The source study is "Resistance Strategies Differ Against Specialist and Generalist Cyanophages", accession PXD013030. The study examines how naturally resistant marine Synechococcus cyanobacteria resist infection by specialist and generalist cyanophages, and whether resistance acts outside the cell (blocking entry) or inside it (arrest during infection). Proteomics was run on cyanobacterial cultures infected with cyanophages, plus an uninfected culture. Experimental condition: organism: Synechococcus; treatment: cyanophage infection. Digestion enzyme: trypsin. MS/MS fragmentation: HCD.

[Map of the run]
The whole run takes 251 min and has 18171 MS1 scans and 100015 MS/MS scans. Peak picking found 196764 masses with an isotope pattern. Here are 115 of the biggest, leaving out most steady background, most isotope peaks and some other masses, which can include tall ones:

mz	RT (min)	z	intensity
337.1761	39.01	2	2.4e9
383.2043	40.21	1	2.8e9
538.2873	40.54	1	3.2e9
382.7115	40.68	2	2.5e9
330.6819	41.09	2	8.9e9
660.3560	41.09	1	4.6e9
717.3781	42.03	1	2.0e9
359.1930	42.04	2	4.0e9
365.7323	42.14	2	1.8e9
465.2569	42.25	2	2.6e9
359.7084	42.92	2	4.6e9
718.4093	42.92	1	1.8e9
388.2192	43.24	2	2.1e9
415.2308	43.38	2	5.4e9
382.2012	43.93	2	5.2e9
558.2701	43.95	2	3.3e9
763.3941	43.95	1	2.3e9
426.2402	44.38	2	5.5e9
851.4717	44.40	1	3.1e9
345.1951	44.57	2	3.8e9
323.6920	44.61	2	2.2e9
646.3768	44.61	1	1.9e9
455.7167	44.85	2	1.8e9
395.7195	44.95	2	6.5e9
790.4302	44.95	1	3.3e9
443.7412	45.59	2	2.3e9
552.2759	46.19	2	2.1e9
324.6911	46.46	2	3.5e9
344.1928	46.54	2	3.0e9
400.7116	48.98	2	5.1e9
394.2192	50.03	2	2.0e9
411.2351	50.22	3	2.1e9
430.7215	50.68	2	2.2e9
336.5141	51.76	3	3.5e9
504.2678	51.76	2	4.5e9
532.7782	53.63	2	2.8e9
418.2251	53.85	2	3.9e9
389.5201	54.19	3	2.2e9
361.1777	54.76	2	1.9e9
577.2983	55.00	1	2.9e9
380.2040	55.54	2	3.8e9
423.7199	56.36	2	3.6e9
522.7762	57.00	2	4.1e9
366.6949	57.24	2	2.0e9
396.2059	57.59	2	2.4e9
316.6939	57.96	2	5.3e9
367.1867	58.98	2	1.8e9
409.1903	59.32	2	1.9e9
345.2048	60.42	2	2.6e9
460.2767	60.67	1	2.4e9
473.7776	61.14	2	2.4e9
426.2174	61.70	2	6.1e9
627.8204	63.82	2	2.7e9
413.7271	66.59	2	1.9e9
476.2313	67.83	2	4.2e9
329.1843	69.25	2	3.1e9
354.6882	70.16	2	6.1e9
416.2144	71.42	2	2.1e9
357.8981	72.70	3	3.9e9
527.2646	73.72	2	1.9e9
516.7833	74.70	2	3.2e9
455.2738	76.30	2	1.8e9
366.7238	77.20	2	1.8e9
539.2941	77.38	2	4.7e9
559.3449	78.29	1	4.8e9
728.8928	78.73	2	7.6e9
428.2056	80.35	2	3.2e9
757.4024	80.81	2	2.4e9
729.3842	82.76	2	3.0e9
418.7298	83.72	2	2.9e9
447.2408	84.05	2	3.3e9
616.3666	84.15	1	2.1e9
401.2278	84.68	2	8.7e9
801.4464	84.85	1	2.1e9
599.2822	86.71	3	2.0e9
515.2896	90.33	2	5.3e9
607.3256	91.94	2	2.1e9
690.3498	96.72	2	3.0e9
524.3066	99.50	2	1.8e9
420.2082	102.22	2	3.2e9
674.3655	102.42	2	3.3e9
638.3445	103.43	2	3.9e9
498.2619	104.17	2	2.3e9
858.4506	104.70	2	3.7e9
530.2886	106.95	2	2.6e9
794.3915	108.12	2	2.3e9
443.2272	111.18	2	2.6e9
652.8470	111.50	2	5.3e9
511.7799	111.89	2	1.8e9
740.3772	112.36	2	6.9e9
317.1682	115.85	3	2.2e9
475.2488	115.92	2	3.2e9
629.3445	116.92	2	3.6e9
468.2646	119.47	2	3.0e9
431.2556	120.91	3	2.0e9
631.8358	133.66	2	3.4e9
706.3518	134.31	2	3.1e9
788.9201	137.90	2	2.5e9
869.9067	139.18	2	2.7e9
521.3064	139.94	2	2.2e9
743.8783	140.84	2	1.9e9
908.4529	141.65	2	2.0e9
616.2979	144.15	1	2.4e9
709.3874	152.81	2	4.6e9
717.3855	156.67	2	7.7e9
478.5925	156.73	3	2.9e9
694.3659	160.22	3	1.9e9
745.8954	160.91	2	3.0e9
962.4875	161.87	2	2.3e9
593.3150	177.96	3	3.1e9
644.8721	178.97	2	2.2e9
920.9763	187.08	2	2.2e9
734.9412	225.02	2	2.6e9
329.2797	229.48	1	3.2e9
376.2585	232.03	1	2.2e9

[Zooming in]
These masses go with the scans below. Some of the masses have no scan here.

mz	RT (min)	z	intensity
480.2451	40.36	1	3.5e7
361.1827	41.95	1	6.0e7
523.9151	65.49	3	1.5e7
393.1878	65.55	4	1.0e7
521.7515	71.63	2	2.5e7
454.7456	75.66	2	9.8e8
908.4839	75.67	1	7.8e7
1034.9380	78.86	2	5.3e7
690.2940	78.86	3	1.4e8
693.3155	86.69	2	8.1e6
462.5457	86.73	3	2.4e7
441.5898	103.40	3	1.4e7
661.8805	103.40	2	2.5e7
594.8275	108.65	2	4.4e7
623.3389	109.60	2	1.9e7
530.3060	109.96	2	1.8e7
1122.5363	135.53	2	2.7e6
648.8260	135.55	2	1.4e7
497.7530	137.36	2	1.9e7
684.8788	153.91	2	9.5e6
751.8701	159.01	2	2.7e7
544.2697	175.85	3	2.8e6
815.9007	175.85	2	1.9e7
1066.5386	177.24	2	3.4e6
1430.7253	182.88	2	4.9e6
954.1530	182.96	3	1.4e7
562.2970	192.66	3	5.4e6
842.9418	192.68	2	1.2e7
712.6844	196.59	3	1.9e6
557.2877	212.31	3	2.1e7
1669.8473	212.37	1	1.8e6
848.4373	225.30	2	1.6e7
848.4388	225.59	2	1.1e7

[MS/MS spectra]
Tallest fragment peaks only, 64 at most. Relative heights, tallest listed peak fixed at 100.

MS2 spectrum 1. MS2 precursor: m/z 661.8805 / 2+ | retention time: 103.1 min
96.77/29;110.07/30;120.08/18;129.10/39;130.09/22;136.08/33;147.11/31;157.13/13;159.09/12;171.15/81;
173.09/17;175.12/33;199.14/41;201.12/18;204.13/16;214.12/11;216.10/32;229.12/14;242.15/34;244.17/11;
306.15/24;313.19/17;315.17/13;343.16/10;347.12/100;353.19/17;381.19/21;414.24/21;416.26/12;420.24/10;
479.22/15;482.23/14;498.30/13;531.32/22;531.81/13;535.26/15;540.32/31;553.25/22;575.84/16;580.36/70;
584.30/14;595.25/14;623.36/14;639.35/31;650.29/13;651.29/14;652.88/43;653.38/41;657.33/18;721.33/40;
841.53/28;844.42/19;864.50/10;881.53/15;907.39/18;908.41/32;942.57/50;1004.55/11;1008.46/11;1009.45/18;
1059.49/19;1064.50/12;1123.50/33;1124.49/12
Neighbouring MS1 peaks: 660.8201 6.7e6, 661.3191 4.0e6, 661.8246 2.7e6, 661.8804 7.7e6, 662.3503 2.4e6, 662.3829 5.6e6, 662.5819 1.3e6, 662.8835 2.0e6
Explained peaks: imm. H at 110.07, b2 at 173.09, y1 at 175.12, a4 at 353.19, b4 at 381.19, y3 at 416.26, b5 at 482.23, y9-H2O^2 at 531.32, y9-NH3^2 at 531.81, b6-H2O at 535.26, y9^2 at 540.32, y10^2 at 575.84, prec-H2O^2 at 652.88, prec-NH3^2 at 653.38, y7 at 841.53, y8 at 942.57
Proposed peptides:
1. TAAHTAQLLLQR (almost certain)
Likely also present: VVNTWADM[Oxidation]VNR/2 at m/z 660.82, with b2 at 199.14, b3 at 313.19, b4 at 414.24, y5 at 650.29, y6 at 721.33, y8 at 1008.46

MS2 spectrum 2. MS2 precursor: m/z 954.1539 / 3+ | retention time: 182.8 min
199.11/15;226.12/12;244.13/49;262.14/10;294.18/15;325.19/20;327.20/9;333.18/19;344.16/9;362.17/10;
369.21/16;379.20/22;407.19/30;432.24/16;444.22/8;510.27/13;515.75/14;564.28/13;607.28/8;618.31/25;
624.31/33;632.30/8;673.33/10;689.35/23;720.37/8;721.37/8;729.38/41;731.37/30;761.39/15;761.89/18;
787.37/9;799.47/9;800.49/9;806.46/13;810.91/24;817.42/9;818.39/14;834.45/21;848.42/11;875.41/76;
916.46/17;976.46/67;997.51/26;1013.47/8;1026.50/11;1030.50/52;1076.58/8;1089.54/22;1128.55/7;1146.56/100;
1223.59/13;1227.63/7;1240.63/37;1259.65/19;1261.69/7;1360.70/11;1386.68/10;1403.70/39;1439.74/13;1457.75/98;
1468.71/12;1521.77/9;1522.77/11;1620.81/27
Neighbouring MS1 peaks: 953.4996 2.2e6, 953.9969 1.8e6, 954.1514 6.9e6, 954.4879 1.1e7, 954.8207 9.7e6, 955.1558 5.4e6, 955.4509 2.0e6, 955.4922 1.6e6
Explained peaks: int(PT) at 199.11, b3-H2O at 226.12, b3 at 244.13, y2 at 262.14, int(PQV) at 325.19, y3 at 333.18, int(YPT-H2O) at 344.16, int(YPT) at 362.17, int(PTLG) at 369.21, a4 at 379.20, b4 at 407.19, y4 at 432.24, int(PQVGQ) at 510.27, y6 at 618.31, int(PQVGQN) at 624.31, b6 at 632.30, y7 at 689.35, y15-H2O^2 at 720.37, y15^2 at 729.38, b7 at 731.37, y16^2 at 810.91, y8 at 818.39, y9 at 875.41, b9 at 916.46, y10 at 976.46, b10-NH3 at 1013.47, b10 at 1030.50, y11 at 1089.54, y12-H2O at 1128.55, y12 at 1146.56, y24^2 at 1227.63, b12 at 1240.63, y13 at 1259.65, y14 at 1360.70, b13-NH3 at 1386.68, b13 at 1403.70, y15-H2O at 1439.74, y15 at 1457.75, y16 at 1620.81
Proposed peptides:
1. TAAYPQVGQNPIYPTLGLTGEAGEVADK (almost certain)

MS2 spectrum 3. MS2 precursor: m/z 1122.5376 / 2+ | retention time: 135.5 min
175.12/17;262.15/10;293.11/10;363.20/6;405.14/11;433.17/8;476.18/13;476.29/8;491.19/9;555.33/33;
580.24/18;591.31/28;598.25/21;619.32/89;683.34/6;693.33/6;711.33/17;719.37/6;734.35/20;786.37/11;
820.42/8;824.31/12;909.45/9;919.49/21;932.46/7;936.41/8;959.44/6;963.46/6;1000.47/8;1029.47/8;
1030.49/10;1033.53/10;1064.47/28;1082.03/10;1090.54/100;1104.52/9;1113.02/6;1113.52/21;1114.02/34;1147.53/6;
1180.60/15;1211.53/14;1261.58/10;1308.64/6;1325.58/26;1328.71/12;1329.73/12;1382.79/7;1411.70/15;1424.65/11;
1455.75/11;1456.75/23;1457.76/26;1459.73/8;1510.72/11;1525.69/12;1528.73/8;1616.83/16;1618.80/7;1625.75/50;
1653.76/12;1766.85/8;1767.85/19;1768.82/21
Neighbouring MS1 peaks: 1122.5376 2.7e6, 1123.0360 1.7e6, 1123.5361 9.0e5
Explained peaks: y1 at 175.12, y2 at 262.15, b3 at 363.20, b4 at 476.29, y5-CH4SO at 555.33, b5 at 591.31, y5 at 619.32, b6 at 719.37, y6 at 734.35, b7 at 820.42, b8 at 919.49, y8 at 936.41, y10-CH4SO at 1000.47, b9 at 1033.53, y10 at 1064.47, prec-CH4SO^2 at 1090.54, prec-H2O^2 at 1113.52, prec-NH3^2 at 1114.02, b10 at 1180.60, y11 at 1211.53, y12-CH4SO at 1261.58, b12 at 1308.64, y12 at 1325.58, y13 at 1424.65, b14 at 1510.72, y14 at 1525.69, b15 at 1625.75, y15 at 1653.76
Proposed peptides:
1. KAYLDQTVNFGASDDPM[Oxidation]ISR (almost certain)

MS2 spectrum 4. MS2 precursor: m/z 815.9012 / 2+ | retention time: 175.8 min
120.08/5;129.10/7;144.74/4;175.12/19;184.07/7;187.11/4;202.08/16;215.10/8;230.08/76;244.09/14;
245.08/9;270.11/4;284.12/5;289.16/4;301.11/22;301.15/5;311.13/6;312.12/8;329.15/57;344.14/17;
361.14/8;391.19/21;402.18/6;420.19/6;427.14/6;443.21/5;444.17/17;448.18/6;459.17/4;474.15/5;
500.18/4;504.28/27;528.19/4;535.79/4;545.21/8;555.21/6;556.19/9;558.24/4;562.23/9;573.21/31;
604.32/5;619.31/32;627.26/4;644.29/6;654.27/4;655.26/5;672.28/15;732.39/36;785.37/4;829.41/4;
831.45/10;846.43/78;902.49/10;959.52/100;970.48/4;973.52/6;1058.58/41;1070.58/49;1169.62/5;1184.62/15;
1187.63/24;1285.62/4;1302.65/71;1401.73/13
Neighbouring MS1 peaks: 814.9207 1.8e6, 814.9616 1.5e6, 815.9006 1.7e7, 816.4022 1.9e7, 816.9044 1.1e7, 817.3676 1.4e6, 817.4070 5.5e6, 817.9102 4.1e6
Explained peaks: y1 at 175.12, int(DV-CO) at 187.11, a2 at 202.08, int(DV) at 215.10, b2 at 230.08, int(DE) at 245.08, a3 at 301.15, b3-H2O at 311.13, b3-NH3 at 312.12, b3 at 329.15, int(VDE) at 344.14, y3 at 391.19, b4-NH3 at 427.14, int(VDEV) at 443.21, b4 at 444.17, int(DVDE) at 459.17, y4 at 504.28, b5-H2O at 555.21, b5-NH3 at 556.19, b5 at 573.21, y5 at 619.31, a6 at 644.29, b6-H2O at 654.27, b6-NH3 at 655.26, b6 at 672.28, y6 at 732.39, b7 at 785.37, y7-NH3 at 829.41, y7 at 846.43, y8 at 959.52, y9 at 1058.58, y10-H2O at 1169.62, y10 at 1187.63, y11-NH3 at 1285.62, y11 at 1302.65, y12 at 1401.73
Proposed peptides:
1. NDVDEVLNLDLSER (almost certain)

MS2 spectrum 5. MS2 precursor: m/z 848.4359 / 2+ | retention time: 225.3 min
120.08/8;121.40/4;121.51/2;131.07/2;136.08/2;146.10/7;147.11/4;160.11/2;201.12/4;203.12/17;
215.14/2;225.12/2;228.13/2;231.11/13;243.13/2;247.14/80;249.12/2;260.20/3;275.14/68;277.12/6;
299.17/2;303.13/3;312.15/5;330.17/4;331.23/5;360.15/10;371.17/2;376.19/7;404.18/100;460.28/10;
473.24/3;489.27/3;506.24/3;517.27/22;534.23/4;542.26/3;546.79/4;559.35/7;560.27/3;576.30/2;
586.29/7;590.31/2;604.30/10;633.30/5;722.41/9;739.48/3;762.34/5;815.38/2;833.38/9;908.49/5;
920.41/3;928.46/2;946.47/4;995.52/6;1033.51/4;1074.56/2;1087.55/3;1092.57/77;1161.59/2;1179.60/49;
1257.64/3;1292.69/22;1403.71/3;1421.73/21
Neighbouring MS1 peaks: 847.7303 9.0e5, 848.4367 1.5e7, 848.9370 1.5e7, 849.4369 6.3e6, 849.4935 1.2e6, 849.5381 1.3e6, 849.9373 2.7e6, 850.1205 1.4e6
Explained peaks: imm. F at 120.08, imm. Y at 136.08, y1 at 147.11, int(LS) at 201.12, int(EL-CO) at 215.14, int(EL-H2O) at 225.12, int(EL) at 243.13, a2 at 247.14, int(FE-CO) at 249.12, y2 at 260.20, b2 at 275.14, int(FE) at 277.12, int(ELS-H2O) at 312.15, int(ELS) at 330.17, y3 at 331.23, int(PSW) at 371.17, a3 at 376.19, b3 at 404.18, y4 at 460.28, a4 at 489.27, b4 at 517.27, int(PSWY) at 534.23, y9^2 at 546.79, y5 at 559.35, a5 at 576.30, b5-H2O at 586.29, y10^2 at 590.31, b5 at 604.30, int(PSWYV) at 633.30, y6 at 722.41, int(PSWYVE) at 762.34, y7 at 908.49, y8 at 995.52, y9-H2O at 1074.56, y9 at 1092.57, y10-H2O at 1161.59, y10 at 1179.60, y11 at 1292.69, y12-H2O at 1403.71, y12 at 1421.73
Proposed peptides:
1. [Delta:H(2)C(2)]-TFELSPSWYVEALK (more likely than not)

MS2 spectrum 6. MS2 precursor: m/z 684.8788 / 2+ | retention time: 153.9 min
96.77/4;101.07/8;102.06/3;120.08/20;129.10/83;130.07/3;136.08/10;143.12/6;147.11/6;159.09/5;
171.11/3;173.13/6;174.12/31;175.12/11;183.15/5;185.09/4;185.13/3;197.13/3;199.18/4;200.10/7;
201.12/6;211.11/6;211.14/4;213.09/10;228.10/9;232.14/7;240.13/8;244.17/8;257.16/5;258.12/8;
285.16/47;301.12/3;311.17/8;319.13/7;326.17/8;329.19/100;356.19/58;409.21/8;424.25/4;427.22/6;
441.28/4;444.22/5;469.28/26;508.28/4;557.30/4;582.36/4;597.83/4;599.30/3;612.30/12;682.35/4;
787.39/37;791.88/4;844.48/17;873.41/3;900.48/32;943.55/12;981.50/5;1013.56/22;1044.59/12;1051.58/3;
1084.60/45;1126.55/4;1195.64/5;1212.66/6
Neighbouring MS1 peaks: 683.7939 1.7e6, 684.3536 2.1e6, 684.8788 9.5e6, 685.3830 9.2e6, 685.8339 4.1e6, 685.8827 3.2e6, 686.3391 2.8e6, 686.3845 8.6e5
Explained peaks: imm. Q at 101.07, imm. E at 102.06, a1 at 129.10, y1 at 175.12, int(DP-CO) at 185.09, int(AL) at 185.13, int(QA) at 200.10, int(DP) at 213.09, y2 at 232.14, a2 at 257.16, b2 at 285.16, int(LDP) at 326.17, y3 at 329.19, b3 at 356.19, a4 at 441.28, y4 at 444.22, b4 at 469.28, y5 at 557.30, b5 at 582.36, y11-H2O^2 at 597.83, y7 at 787.39, y8 at 900.48, y9 at 1013.56, y10 at 1084.60, y11-NH3 at 1195.64, y11 at 1212.66
Proposed peptides:
1. [Carbamidomethyl]-VQALITELDPGR (highly likely)

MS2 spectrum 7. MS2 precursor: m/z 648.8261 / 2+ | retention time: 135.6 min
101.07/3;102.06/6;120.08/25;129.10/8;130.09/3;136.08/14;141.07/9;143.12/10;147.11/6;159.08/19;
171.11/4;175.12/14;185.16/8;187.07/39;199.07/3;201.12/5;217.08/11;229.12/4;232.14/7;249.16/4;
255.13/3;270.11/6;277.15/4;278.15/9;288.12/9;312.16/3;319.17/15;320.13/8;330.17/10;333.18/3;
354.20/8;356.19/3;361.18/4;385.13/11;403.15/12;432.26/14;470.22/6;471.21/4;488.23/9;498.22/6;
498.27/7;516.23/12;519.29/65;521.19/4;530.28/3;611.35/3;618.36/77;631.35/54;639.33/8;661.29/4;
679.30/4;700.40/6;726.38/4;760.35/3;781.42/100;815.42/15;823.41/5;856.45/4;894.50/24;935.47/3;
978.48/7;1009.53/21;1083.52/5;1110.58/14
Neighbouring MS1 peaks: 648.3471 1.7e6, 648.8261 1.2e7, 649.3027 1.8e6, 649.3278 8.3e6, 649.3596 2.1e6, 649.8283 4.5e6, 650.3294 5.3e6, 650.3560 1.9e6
Explained peaks: imm. E at 102.06, imm. Y at 136.08, a2 at 159.08, y1 at 175.12, b2 at 187.07, int(TD-H2O) at 199.07, int(SL) at 201.12, int(TD) at 217.08, int(DL) at 229.12, y2 at 232.14, int(LY-CO) at 249.16, b3-H2O at 270.11, int(LY) at 277.15, b3 at 288.12, int(TDL-H2O) at 312.16, y3 at 319.17, int(TDL) at 330.17, b4-H2O at 385.13, b4 at 403.15, y4 at 432.26, a5 at 488.23, b5-H2O at 498.22, b5 at 516.23, y5 at 519.29, y6 at 618.36, b6-H2O at 661.29, b6 at 679.30, b7-H2O at 760.35, y7 at 781.42, y8 at 894.50, b9 at 978.48, y9 at 1009.53, y10 at 1110.58
Proposed peptides:
1. GETDLYVSLSGR (almost certain)

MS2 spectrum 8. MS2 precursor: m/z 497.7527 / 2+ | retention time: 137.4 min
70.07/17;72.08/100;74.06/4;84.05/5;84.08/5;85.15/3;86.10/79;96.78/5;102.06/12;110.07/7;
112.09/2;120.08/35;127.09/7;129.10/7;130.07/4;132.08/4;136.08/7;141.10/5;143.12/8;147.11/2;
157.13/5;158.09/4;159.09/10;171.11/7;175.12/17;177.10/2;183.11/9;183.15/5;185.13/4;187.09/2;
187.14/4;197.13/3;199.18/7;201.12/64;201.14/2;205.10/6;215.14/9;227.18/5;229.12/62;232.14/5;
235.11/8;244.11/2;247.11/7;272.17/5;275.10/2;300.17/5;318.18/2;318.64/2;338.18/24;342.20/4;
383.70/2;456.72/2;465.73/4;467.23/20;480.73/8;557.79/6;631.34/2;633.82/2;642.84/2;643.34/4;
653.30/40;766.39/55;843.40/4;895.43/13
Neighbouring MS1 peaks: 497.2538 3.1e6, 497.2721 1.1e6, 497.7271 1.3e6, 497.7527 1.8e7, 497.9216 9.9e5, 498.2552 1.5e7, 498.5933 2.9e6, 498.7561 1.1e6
Explained peaks: imm. V at 72.08, imm. E-H2O at 84.05, imm. L/I at 86.10, imm. E at 102.06, imm. R-NH3 at 112.09, imm. Y at 136.08, y1-NH3 at 158.09, imm. W at 159.09, y1 at 175.12, a2 at 201.12, b2 at 229.12, int(LW-CO) at 272.17, int(LW) at 300.17, y4-NH3^2 at 318.64, y2 at 338.18, b3 at 342.20, y5^2 at 383.70, y3 at 467.23, y4 at 653.30, y5 at 766.39, y6 at 895.43
Proposed peptides:
1. VELWEYR (almost certain)

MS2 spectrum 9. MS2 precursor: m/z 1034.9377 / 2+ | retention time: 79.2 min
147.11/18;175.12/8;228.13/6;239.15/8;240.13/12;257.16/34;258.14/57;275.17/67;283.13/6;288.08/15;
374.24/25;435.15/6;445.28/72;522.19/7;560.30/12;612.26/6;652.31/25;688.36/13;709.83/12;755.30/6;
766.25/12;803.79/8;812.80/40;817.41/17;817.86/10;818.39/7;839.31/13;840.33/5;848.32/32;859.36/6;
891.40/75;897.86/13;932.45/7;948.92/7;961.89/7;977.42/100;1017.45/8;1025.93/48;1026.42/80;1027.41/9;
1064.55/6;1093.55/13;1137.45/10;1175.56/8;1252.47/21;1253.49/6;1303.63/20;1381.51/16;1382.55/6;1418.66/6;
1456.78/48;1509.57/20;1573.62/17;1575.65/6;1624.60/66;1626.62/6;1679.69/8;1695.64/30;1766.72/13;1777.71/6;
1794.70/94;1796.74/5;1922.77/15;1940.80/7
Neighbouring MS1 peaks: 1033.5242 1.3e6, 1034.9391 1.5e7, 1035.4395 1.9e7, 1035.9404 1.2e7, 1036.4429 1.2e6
Explained peaks: y1 at 147.11, int(VQ) at 228.13, y2-H2O at 257.16, y2-NH3 at 258.14, y2 at 275.17, b3 at 288.08, y3 at 374.24, b4 at 435.15, y4 at 445.28, b5 at 522.19, y5 at 560.30, y11^2 at 652.31, y6 at 688.36, y12^2 at 709.83, b13^2 at 755.30, b7 at 766.25, b14-H2O^2 at 803.79, b14^2 at 812.80, y7 at 817.41, y14^2 at 817.86, b15-H2O^2 at 839.31, b15^2 at 848.32, y15^2 at 891.40, b16^2 at 897.86, y8 at 932.45, y16^2 at 948.92, b17^2 at 961.89, y17^2 at 977.42, prec-H2O^2 at 1025.93, prec-NH3^2 at 1026.42, b10 at 1137.45, y10 at 1175.56, b11 at 1252.47, y11 at 1303.63, b12 at 1381.51, y12 at 1418.66, b13 at 1509.57, b14 at 1624.60, b15 at 1695.64, a16 at 1766.72, b16 at 1794.70, b17 at 1922.77
Proposed peptides:
1. DGDFSEDQSRDEQDAVQK (almost certain)

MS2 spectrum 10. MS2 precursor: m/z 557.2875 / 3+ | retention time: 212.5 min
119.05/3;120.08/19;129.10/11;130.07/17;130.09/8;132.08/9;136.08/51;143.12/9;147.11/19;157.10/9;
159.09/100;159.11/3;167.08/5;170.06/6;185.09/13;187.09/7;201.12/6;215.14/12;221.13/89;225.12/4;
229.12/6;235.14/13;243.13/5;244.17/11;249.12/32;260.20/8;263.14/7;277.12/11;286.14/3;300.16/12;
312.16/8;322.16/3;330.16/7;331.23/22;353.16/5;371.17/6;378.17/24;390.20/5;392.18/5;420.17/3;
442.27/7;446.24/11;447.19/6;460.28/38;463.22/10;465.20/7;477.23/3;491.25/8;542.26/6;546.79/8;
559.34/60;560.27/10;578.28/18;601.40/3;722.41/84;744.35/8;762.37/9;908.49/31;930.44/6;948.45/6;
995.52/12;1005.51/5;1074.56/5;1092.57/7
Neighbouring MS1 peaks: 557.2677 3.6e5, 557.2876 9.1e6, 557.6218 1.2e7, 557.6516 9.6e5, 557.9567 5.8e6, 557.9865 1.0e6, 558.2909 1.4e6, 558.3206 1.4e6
Explained peaks: imm. F at 120.08, y1-H2O at 129.10, y1-NH3 at 130.09, imm. Y at 136.08, y1 at 147.11, int(SP-CO) at 157.10, imm. W at 159.09, int(SP-H2O) at 167.08, int(SP) at 185.09, int(LS) at 201.12, int(EL-CO) at 215.14, a2 at 221.13, int(EL-H2O) at 225.12, int(VE) at 229.12, int(YV-CO) at 235.14, int(EL) at 243.13, b2 at 249.12, y2 at 260.20, int(YV) at 263.14, int(FE) at 277.12, int(VEA) at 300.16, int(ELS-H2O) at 312.16, int(ELS) at 330.16, y3 at 331.23, int(PSW-H2O) at 353.16, int(PSW) at 371.17, b3 at 378.17, int(FEL) at 390.20, int(YVE) at 392.18, y4-H2O at 442.27, y7-NH3^2 at 446.24, y4 at 460.28, int(YVEA) at 463.22, int(FELS) at 477.23, b4 at 491.25, y9^2 at 546.79, y5 at 559.34, b5-H2O at 560.27, b5 at 578.28, y6 at 722.41, b7-H2O at 744.35, b7 at 762.37, y7 at 908.49, b8-H2O at 930.44, b8 at 948.45, y8 at 995.52, y9-H2O at 1074.56, y9 at 1092.57
Proposed peptides:
1. TFELSPSWYVEALK (almost certain)

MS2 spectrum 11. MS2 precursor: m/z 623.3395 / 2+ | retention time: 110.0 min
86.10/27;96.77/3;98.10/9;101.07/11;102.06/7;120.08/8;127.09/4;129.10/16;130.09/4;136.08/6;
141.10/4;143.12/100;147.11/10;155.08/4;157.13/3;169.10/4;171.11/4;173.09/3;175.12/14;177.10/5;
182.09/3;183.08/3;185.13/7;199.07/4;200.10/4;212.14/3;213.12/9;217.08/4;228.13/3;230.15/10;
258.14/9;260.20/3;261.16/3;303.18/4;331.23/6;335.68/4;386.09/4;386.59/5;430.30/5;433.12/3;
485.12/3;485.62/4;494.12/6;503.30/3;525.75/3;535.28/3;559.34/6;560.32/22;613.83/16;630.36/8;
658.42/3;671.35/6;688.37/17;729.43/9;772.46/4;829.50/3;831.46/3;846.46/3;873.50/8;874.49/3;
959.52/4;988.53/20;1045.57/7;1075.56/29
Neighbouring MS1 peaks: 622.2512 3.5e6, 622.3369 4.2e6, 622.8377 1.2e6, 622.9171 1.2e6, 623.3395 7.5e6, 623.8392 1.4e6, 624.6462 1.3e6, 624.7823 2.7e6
Explained peaks: imm. L/I at 86.10, imm. E at 102.06, y1-H2O at 129.10, y1-NH3 at 130.09, a1 at 143.12, y1 at 147.11, int(AL-CO) at 157.13, b1 at 171.11, int(AL) at 185.13, int(DT-H2O) at 199.07, int(DT) at 217.08, a2 at 230.15, b2 at 258.14, y2 at 260.20, y3 at 331.23, y4 at 430.30, y6 at 658.42, y7 at 772.46, y8 at 873.50, y9 at 988.53, y10 at 1075.56
Proposed peptides:
1. [Carbamidomethyl]-ISDTNVEVALK (highly likely)

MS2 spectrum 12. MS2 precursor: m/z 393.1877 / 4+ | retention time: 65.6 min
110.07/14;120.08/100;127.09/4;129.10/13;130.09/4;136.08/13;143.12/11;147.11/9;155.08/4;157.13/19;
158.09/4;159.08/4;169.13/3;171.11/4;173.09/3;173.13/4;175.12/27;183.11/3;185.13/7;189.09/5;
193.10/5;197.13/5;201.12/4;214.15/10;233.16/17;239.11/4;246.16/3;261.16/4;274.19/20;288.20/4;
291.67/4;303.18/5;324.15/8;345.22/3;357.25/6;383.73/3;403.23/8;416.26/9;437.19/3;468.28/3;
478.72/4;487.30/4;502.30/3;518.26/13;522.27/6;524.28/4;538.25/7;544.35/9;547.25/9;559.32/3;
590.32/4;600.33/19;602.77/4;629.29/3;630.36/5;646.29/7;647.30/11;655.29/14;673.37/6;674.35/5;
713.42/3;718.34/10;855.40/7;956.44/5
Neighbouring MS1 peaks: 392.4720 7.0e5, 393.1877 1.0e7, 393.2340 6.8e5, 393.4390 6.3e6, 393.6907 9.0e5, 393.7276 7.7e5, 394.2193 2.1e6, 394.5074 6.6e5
Explained peaks: imm. H at 110.07, imm. F at 120.08, y1-NH3 at 158.09, int(LS-CO) at 173.13, y1 at 175.12, int(LS-H2O) at 183.11, int(LS) at 201.12, a2 at 233.16, int(HT) at 239.11, b2 at 261.16, y2 at 274.19, y3 at 403.23, y11^3 at 437.19, y8^2 at 478.72, y4 at 518.26, y9-H2O^2 at 538.25, y9^2 at 547.25, y10-H2O^2 at 602.77, y5-H2O at 629.29, y11-H2O^2 at 646.29, y5 at 647.30, y11^2 at 655.29, y6 at 718.34, y7 at 855.40, y8 at 956.44
Proposed peptides:
1. FLSEHTHAEDEVR (almost certain)

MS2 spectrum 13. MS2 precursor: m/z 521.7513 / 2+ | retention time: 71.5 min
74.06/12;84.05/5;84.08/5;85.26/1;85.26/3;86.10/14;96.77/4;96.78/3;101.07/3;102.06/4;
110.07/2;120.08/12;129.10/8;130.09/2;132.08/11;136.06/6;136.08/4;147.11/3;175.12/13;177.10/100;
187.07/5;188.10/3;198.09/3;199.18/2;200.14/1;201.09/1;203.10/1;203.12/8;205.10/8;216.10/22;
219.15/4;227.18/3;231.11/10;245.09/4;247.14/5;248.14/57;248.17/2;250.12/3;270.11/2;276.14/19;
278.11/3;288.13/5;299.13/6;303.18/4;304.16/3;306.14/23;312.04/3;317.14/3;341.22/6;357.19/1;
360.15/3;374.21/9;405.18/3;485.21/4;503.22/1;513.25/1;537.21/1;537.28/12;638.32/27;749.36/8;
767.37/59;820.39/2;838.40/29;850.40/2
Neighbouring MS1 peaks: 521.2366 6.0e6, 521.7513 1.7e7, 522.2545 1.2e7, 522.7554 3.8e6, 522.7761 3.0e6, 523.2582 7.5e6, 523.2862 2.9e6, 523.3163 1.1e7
Explained peaks: imm. T at 74.06, imm. E-H2O at 84.05, imm. Q at 101.07, imm. E at 102.06, imm. F at 120.08, imm. Y at 136.08, y1 at 175.12, a1 at 177.10, int(AE) at 201.09, b1 at 205.10, a2 at 248.14, b2 at 276.14, y2 at 303.18, y3-NH3 at 357.19, y3 at 374.21, b3 at 405.18, y4 at 537.28, y5 at 638.32, y6-H2O at 749.36, y6 at 767.37, y7-H2O at 820.39, y7 at 838.40
Proposed peptides:
1. [Carbamidomethyl]-FAETYAQR (highly likely)

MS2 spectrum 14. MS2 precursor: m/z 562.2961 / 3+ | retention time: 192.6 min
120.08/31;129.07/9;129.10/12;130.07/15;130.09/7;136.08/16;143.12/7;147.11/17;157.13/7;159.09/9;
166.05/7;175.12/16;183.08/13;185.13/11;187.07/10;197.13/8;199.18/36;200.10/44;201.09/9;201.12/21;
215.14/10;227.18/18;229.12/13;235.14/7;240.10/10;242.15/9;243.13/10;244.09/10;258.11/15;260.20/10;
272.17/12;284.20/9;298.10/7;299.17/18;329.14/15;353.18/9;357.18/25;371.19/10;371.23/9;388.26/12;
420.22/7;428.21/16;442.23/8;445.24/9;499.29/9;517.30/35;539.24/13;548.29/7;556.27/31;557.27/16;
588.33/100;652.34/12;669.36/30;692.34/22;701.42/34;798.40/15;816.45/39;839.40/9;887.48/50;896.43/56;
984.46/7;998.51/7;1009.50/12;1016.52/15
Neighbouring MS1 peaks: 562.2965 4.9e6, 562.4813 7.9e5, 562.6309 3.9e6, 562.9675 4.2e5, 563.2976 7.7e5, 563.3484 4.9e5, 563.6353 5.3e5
Explained peaks: y1-H2O at 129.10, y1-NH3 at 130.09, y1 at 147.11, int(LA-CO) at 157.13, b2-NH3 at 183.08, int(LA) at 185.13, int(AD) at 187.07, b2 at 200.10, int(EA) at 201.09, int(VE-CO) at 201.12, int(LE-CO) at 215.14, int(VE) at 229.12, int(EQ-H2O) at 240.10, int(QL) at 242.15, int(LE) at 243.13, int(EQ) at 258.11, y2 at 260.20, b3 at 299.17, int(AEQ) at 329.14, int(EQL-H2O) at 353.18, int(QVE) at 357.18, int(EQL) at 371.19, y3-NH3 at 371.23, y3 at 388.26, b4 at 428.21, int(QLEA) at 442.23, y4-H2O at 499.29, y4 at 517.30, b5-NH3 at 539.24, b5 at 556.27, y5 at 588.33, b6-NH3 at 652.34, b6 at 669.36, y6 at 701.42, b7 at 798.40, y7 at 816.45, y8 at 887.48, b9 at 984.46, y9-H2O at 998.51, y9 at 1016.52
Proposed peptides:
1. AQVEQLEADLAEQLK (almost certain)

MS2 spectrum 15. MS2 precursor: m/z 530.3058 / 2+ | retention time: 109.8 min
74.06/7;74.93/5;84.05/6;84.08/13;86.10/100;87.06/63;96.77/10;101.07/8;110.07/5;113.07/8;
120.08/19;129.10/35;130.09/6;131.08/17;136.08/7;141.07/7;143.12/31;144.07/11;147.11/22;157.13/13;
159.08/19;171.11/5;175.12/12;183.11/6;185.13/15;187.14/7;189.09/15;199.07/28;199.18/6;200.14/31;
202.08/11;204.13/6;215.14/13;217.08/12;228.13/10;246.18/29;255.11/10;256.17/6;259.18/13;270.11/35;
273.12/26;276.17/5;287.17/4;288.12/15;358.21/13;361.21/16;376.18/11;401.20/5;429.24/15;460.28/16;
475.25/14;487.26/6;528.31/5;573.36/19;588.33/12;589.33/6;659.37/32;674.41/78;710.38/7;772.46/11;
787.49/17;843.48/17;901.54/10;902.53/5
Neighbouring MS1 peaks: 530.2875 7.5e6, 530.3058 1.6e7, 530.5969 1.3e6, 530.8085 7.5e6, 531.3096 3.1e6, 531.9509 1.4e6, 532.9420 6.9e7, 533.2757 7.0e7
Explained peaks: imm. T at 74.06, imm. K-NH3 at 84.08, imm. L/I at 86.10, imm. N at 87.06, y1-H2O at 129.10, y1-NH3 at 130.09, a2 at 131.08, b2-H2O at 141.07, y1 at 147.11, b2 at 159.08, y2 at 246.18, b3-H2O at 255.11, b3 at 273.12, y3 at 361.21, int(TLVD) at 429.24, y4 at 460.28, y5 at 573.36, y6 at 674.41, y7 at 787.49, y8 at 901.54
Proposed peptides:
1. ASNITLVDVK (almost certain)
Likely also present: DTALAIVNDK/2 at m/z 530.29, with b2 at 217.08, b3 at 288.12, y3 at 376.18, b4 at 401.20, y4 at 475.25, y5 at 588.33, y6 at 659.37, y7 at 772.46

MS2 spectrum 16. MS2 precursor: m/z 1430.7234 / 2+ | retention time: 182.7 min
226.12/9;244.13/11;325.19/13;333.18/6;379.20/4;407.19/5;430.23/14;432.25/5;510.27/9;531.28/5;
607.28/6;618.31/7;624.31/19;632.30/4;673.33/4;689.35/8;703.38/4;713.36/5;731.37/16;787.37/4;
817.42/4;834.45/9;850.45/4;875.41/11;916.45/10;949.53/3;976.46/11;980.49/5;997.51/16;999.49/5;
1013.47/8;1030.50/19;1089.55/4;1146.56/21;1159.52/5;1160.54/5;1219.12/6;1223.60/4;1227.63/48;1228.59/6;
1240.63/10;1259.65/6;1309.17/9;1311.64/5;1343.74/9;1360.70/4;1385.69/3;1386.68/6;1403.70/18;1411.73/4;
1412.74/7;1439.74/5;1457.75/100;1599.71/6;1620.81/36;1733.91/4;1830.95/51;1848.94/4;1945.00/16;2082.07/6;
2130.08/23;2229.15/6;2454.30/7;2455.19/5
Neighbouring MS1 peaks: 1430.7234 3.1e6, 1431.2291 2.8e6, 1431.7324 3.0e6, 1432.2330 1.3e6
Same neutral mass as scan 2, in a different charge state and at about the same time. Shared peaks include scan 2's y10, y11, y12, y13, y14, y15, y16 and y24^2.
Explained peaks: b3-H2O at 226.12, b3 at 244.13, int(PQV) at 325.19, y3 at 333.18, a4 at 379.20, b4 at 407.19, y4 at 432.25, int(PQVGQ) at 510.27, y6 at 618.31, int(PQVGQN) at 624.31, b6 at 632.30, y7 at 689.35, a7 at 703.38, b7-H2O at 713.36, b7 at 731.37, y9 at 875.41, b9 at 916.45, y10 at 976.46, b10-NH3 at 1013.47, b10 at 1030.50, y11 at 1089.55, y12 at 1146.56, y24-NH3^2 at 1219.12, b12-NH3 at 1223.60, y24^2 at 1227.63, b12 at 1240.63, y13 at 1259.65, y25^2 at 1309.17, y14 at 1360.70, b13-H2O at 1385.69, b13-NH3 at 1386.68, b13 at 1403.70, y15-H2O at 1439.74, y15 at 1457.75, y16 at 1620.81, y17 at 1733.91, y18 at 1830.95, y19 at 1945.00, y21 at 2130.08, y22 at 2229.15
Proposed peptides:
1. TAAYPQVGQNPIYPTLGLTGEAGEVADK (almost certain)

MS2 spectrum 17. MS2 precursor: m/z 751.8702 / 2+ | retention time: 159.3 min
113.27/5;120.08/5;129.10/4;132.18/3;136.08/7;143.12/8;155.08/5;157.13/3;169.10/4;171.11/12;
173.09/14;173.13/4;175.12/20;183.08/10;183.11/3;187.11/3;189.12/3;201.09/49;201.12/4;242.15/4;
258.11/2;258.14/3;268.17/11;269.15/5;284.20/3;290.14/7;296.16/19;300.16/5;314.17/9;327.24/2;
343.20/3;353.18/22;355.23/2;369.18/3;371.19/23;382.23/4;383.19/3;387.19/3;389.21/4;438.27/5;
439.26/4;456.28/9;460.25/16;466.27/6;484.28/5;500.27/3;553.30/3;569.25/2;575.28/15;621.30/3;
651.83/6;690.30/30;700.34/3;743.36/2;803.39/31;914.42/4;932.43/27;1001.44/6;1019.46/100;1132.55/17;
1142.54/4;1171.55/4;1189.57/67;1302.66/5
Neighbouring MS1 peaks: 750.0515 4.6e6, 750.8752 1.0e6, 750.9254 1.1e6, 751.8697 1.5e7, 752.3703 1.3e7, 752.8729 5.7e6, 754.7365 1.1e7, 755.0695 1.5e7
Explained peaks: int(IG-CO) at 143.12, int(IG) at 171.11, a2 at 173.09, int(LS-CO) at 173.13, y1 at 175.12, b2-H2O at 183.08, int(LS-H2O) at 183.11, b2 at 201.09, int(LS) at 201.12, int(AIG) at 242.15, int(GLS) at 258.14, int(IGL) at 284.20, y2 at 290.14, b3-H2O at 296.16, b3 at 314.17, b4-H2O at 353.18, int(AIGL) at 355.23, b4 at 371.19, int(GLSE) at 387.19, y3 at 389.21, a5 at 456.28, y4 at 460.25, b5-H2O at 466.27, b5 at 484.28, b6-H2O at 553.30, y5 at 575.28, y12^2 at 651.83, y6 at 690.30, b7 at 700.34, prec-NH3^2 at 743.36, y7 at 803.39, y8-H2O at 914.42, y8 at 932.43, y9-H2O at 1001.44, y9 at 1019.46, y10 at 1132.55, y11-H2O at 1171.55, y11 at 1189.57, y12 at 1302.66
Proposed peptides:
1. EAIGLSEIDDAVDR (almost certain)

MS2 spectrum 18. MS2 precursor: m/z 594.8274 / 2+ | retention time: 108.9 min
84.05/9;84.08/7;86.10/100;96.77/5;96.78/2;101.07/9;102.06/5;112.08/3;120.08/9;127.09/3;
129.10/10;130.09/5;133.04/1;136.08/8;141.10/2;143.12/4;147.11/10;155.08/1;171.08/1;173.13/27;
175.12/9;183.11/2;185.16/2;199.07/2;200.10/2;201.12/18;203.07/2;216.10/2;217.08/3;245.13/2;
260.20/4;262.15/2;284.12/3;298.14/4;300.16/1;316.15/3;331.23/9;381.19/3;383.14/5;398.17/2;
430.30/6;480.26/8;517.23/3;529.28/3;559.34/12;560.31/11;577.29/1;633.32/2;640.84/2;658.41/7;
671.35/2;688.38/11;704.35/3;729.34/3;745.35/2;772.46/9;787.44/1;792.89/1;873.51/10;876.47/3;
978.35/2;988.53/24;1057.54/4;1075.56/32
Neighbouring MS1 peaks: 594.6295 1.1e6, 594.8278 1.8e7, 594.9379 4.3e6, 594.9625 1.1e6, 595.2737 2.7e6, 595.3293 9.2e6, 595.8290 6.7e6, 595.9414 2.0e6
Compared with scan 11, the neutral mass is about 57.02 Da lighter. The peaks in common include scan 11's y2, y3, y4, y6, y7, y8, y9 and y10. Moved by the same mass: scan 11's b2 to 201.12.
Explained peaks: imm. E-H2O at 84.05, imm. K-NH3 at 84.08, imm. L/I at 86.10, imm. E at 102.06, y1-H2O at 129.10, y1-NH3 at 130.09, y1 at 147.11, a2 at 173.13, b2-H2O at 183.11, int(DT-H2O) at 199.07, b2 at 201.12, int(SD) at 203.07, int(TN) at 216.10, int(DT) at 217.08, y2 at 260.20, b3-H2O at 298.14, int(EVA) at 300.16, b3 at 316.15, y3 at 331.23, y4 at 430.30, y10-H2O^2 at 529.28, y5 at 559.34, y6 at 658.41, y7 at 772.46, y8 at 873.51, y9 at 988.53, y10-H2O at 1057.54, y10 at 1075.56
Proposed peptides:
1. ISDTNVEVALK (almost certain)

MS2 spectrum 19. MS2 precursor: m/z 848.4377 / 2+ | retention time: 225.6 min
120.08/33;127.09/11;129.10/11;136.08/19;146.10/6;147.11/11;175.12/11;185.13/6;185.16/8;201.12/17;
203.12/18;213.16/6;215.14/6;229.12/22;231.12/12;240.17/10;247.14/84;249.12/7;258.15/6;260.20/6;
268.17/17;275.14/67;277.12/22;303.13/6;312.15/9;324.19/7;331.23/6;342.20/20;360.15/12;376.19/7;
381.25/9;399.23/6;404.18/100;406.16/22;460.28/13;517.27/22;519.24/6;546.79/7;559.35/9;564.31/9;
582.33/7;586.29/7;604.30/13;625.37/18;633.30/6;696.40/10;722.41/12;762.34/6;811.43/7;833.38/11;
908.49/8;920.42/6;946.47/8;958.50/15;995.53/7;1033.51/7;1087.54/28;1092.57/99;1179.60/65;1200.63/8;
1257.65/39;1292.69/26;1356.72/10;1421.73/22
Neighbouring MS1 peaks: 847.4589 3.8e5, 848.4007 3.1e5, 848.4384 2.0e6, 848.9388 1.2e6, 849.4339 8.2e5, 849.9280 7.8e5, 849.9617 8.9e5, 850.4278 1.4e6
Against scan 10, this peptide measures about 26.02 Da heavier. The peaks in common include scan 10's y3, y4, y5, y6, y7, y8, y9 and y9^2. Moved by the same mass: that scan's b2 to 275.14, b3 to 404.18, b4 to 517.27, b5 to 604.30.
Explained peaks: imm. F at 120.08, y1-H2O at 129.10, imm. Y at 136.08, y1 at 147.11, int(AL) at 185.13, int(LS) at 201.12, int(VE) at 229.12, a2 at 247.14, int(FE-CO) at 249.12, y2 at 260.20, b2 at 275.14, int(FE) at 277.12, y3 at 331.23, a3 at 376.19, b3 at 404.18, y4 at 460.28, b4 at 517.27, y9^2 at 546.79, y5 at 559.35, b5-H2O at 586.29, b5 at 604.30, int(PSWYV) at 633.30, y6 at 722.41, int(PSWYVE) at 762.34, y7 at 908.49, y8 at 995.53, y9 at 1092.57, y10 at 1179.60, y11 at 1292.69, y12 at 1421.73
Proposed peptides:
1. [Delta:H(2)C(2)]-TFELSPSWYVEALK (more likely than not)

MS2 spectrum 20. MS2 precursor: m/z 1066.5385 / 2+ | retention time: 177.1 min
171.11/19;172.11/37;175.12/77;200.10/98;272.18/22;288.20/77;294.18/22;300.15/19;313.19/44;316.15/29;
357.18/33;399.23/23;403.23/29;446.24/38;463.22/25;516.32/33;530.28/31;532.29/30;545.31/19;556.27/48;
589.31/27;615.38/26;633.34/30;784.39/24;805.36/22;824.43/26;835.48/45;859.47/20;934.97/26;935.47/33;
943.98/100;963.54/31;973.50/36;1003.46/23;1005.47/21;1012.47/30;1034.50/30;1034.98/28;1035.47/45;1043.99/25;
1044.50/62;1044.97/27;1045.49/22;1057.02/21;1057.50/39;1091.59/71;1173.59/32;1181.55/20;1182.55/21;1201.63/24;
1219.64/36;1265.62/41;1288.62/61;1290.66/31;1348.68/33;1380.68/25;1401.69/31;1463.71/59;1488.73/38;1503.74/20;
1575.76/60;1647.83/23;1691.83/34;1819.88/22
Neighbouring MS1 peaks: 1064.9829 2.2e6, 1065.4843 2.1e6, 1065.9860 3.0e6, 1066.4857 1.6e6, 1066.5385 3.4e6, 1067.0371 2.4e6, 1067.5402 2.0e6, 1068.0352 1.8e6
Explained peaks: a2 at 172.11, y1 at 175.12, b2 at 200.10, y2 at 288.20, b3 at 313.19, int(IQD) at 357.18, y3 at 403.23, y4 at 516.32, b5 at 556.27, y5 at 615.38, b7 at 784.39, y7 at 835.48, y8 at 963.54, y10 at 1091.59, y11-H2O at 1201.63, y11 at 1219.64, y12 at 1348.68, y13 at 1463.71, y15 at 1691.83, y16 at 1819.88
Proposed peptides:
1. [Carbamidomethyl]-AAIQDLDEQGAQGYVLDLR (more likely than not)

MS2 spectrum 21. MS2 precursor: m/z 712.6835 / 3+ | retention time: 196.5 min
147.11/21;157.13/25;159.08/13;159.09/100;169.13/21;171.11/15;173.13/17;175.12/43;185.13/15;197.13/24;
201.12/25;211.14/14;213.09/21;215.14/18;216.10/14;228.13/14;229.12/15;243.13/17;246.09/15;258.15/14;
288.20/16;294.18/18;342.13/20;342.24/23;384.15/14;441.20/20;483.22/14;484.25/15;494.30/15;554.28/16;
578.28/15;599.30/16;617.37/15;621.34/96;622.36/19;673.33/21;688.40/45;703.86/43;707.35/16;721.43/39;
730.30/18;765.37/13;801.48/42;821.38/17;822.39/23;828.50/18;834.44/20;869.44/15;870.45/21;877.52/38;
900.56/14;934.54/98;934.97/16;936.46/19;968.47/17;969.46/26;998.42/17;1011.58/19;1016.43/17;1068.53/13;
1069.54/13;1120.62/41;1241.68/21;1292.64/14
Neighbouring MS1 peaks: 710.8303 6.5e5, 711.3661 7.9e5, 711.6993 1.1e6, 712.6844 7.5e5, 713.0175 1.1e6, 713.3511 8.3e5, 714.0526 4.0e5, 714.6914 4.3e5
Explained peaks: y1 at 147.11, imm. W at 159.09, y3^2 at 197.13, b2 at 216.10, y2 at 294.18, b4-NH3 at 384.15, b5-NH3 at 483.22, y4 at 494.30, y5 at 622.36, y6 at 721.43, b7 at 730.30, y8 at 877.52, y9 at 934.54, b10-H2O at 998.42, b10 at 1016.43, y10 at 1120.62
Proposed peptides:
1. QSQGVDDASQWGGVVQTVFK (almost certain)

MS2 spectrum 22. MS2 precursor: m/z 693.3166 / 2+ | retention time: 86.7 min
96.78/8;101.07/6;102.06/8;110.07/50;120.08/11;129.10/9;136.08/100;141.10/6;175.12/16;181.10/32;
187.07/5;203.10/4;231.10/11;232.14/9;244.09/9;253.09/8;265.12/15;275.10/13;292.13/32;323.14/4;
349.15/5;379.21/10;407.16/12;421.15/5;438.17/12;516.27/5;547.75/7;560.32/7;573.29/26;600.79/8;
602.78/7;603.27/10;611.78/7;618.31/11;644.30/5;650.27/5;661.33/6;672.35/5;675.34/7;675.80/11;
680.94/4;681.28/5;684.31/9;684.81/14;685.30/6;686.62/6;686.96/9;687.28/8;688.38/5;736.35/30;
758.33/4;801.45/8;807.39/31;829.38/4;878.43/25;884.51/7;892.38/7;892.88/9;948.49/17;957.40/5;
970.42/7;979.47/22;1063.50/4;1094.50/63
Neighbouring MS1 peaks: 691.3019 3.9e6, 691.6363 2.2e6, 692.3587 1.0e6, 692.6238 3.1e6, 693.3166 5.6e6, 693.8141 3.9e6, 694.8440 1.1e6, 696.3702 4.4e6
Explained peaks: imm. Q at 101.07, imm. H at 110.07, imm. F at 120.08, imm. Y at 136.08, y1 at 175.12, y2 at 232.14, int(QD) at 244.09, b2-NH3 at 275.10, b2 at 292.13, y3 at 379.21, b3 at 407.16, y4 at 516.27, y10^2 at 547.75, y5 at 573.29, y11-H2O^2 at 602.78, y11-NH3^2 at 603.27, y11^2 at 611.78, prec-H2O^2 at 684.31, prec-H2O^2 M+1 at 684.81, y6 at 736.35, y7 at 807.39, y8 at 878.43, y9 at 979.47, y10 at 1094.50
Proposed peptides:
1. YQDTAAYGHFGR (almost certain)

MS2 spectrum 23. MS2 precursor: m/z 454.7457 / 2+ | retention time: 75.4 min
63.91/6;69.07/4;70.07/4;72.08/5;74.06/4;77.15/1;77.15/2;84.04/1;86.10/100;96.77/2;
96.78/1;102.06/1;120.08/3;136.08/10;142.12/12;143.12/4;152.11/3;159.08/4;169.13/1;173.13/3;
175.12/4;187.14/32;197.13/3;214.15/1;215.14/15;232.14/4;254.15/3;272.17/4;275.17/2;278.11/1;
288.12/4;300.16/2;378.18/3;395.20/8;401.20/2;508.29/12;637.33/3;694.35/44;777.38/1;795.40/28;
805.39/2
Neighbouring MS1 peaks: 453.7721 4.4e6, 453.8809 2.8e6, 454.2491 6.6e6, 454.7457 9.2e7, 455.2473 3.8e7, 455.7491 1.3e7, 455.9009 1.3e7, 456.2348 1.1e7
Explained peaks: imm. T at 74.06, imm. E-H2O at 84.04, imm. L/I at 86.10, imm. E at 102.06, imm. Y at 136.08, int(TG) at 159.08, y1 at 175.12, a2 at 187.14, b2-H2O at 197.13, b2 at 215.14, y2 at 232.14, b3-H2O at 254.15, int(TGE) at 288.12, int(GEL) at 300.16, y3-NH3 at 378.18, y3 at 395.20, b4 at 401.20, y4 at 508.29, y5 at 637.33, y6 at 694.35, y7-H2O at 777.38, y7 at 795.40
Proposed peptides:
1. ITGELYGR (almost certain)

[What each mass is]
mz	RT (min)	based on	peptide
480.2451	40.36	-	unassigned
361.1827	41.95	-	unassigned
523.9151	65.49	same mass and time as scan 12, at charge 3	FLSEHTHAEDEVR
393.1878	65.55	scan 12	FLSEHTHAEDEVR
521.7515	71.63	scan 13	[Carbamidomethyl]-FAETYAQR
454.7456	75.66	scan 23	ITGELYGR
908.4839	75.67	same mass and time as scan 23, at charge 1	ITGELYGR
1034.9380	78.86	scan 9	DGDFSEDQSRDEQDAVQK
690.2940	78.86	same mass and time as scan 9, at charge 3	DGDFSEDQSRDEQDAVQK
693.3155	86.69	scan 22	YQDTAAYGHFGR
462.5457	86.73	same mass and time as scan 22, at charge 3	YQDTAAYGHFGR
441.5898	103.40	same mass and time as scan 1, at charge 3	TAAHTAQLLLQR
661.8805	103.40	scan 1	TAAHTAQLLLQR
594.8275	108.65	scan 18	ISDTNVEVALK
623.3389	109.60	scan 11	[Carbamidomethyl]-ISDTNVEVALK
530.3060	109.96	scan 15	ASNITLVDVK
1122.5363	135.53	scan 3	KAYLDQTVNFGASDDPM[Oxidation]ISR
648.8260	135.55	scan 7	GETDLYVSLSGR
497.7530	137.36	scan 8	VELWEYR
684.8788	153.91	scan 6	[Carbamidomethyl]-VQALITELDPGR
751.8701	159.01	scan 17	EAIGLSEIDDAVDR
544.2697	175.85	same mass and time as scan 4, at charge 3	NDVDEVLNLDLSER
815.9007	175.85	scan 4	NDVDEVLNLDLSER
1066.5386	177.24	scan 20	[Carbamidomethyl]-AAIQDLDEQGAQGYVLDLR (uncertain)
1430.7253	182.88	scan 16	TAAYPQVGQNPIYPTLGLTGEAGEVADK
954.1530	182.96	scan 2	TAAYPQVGQNPIYPTLGLTGEAGEVADK
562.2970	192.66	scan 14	AQVEQLEADLAEQLK
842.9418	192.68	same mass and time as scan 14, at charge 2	AQVEQLEADLAEQLK
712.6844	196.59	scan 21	QSQGVDDASQWGGVVQTVFK
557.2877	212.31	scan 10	TFELSPSWYVEALK
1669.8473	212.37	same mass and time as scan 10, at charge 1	TFELSPSWYVEALK
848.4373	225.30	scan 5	[Delta:H(2)C(2)]-TFELSPSWYVEALK (uncertain)
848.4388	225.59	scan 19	[Delta:H(2)C(2)]-TFELSPSWYVEALK (uncertain)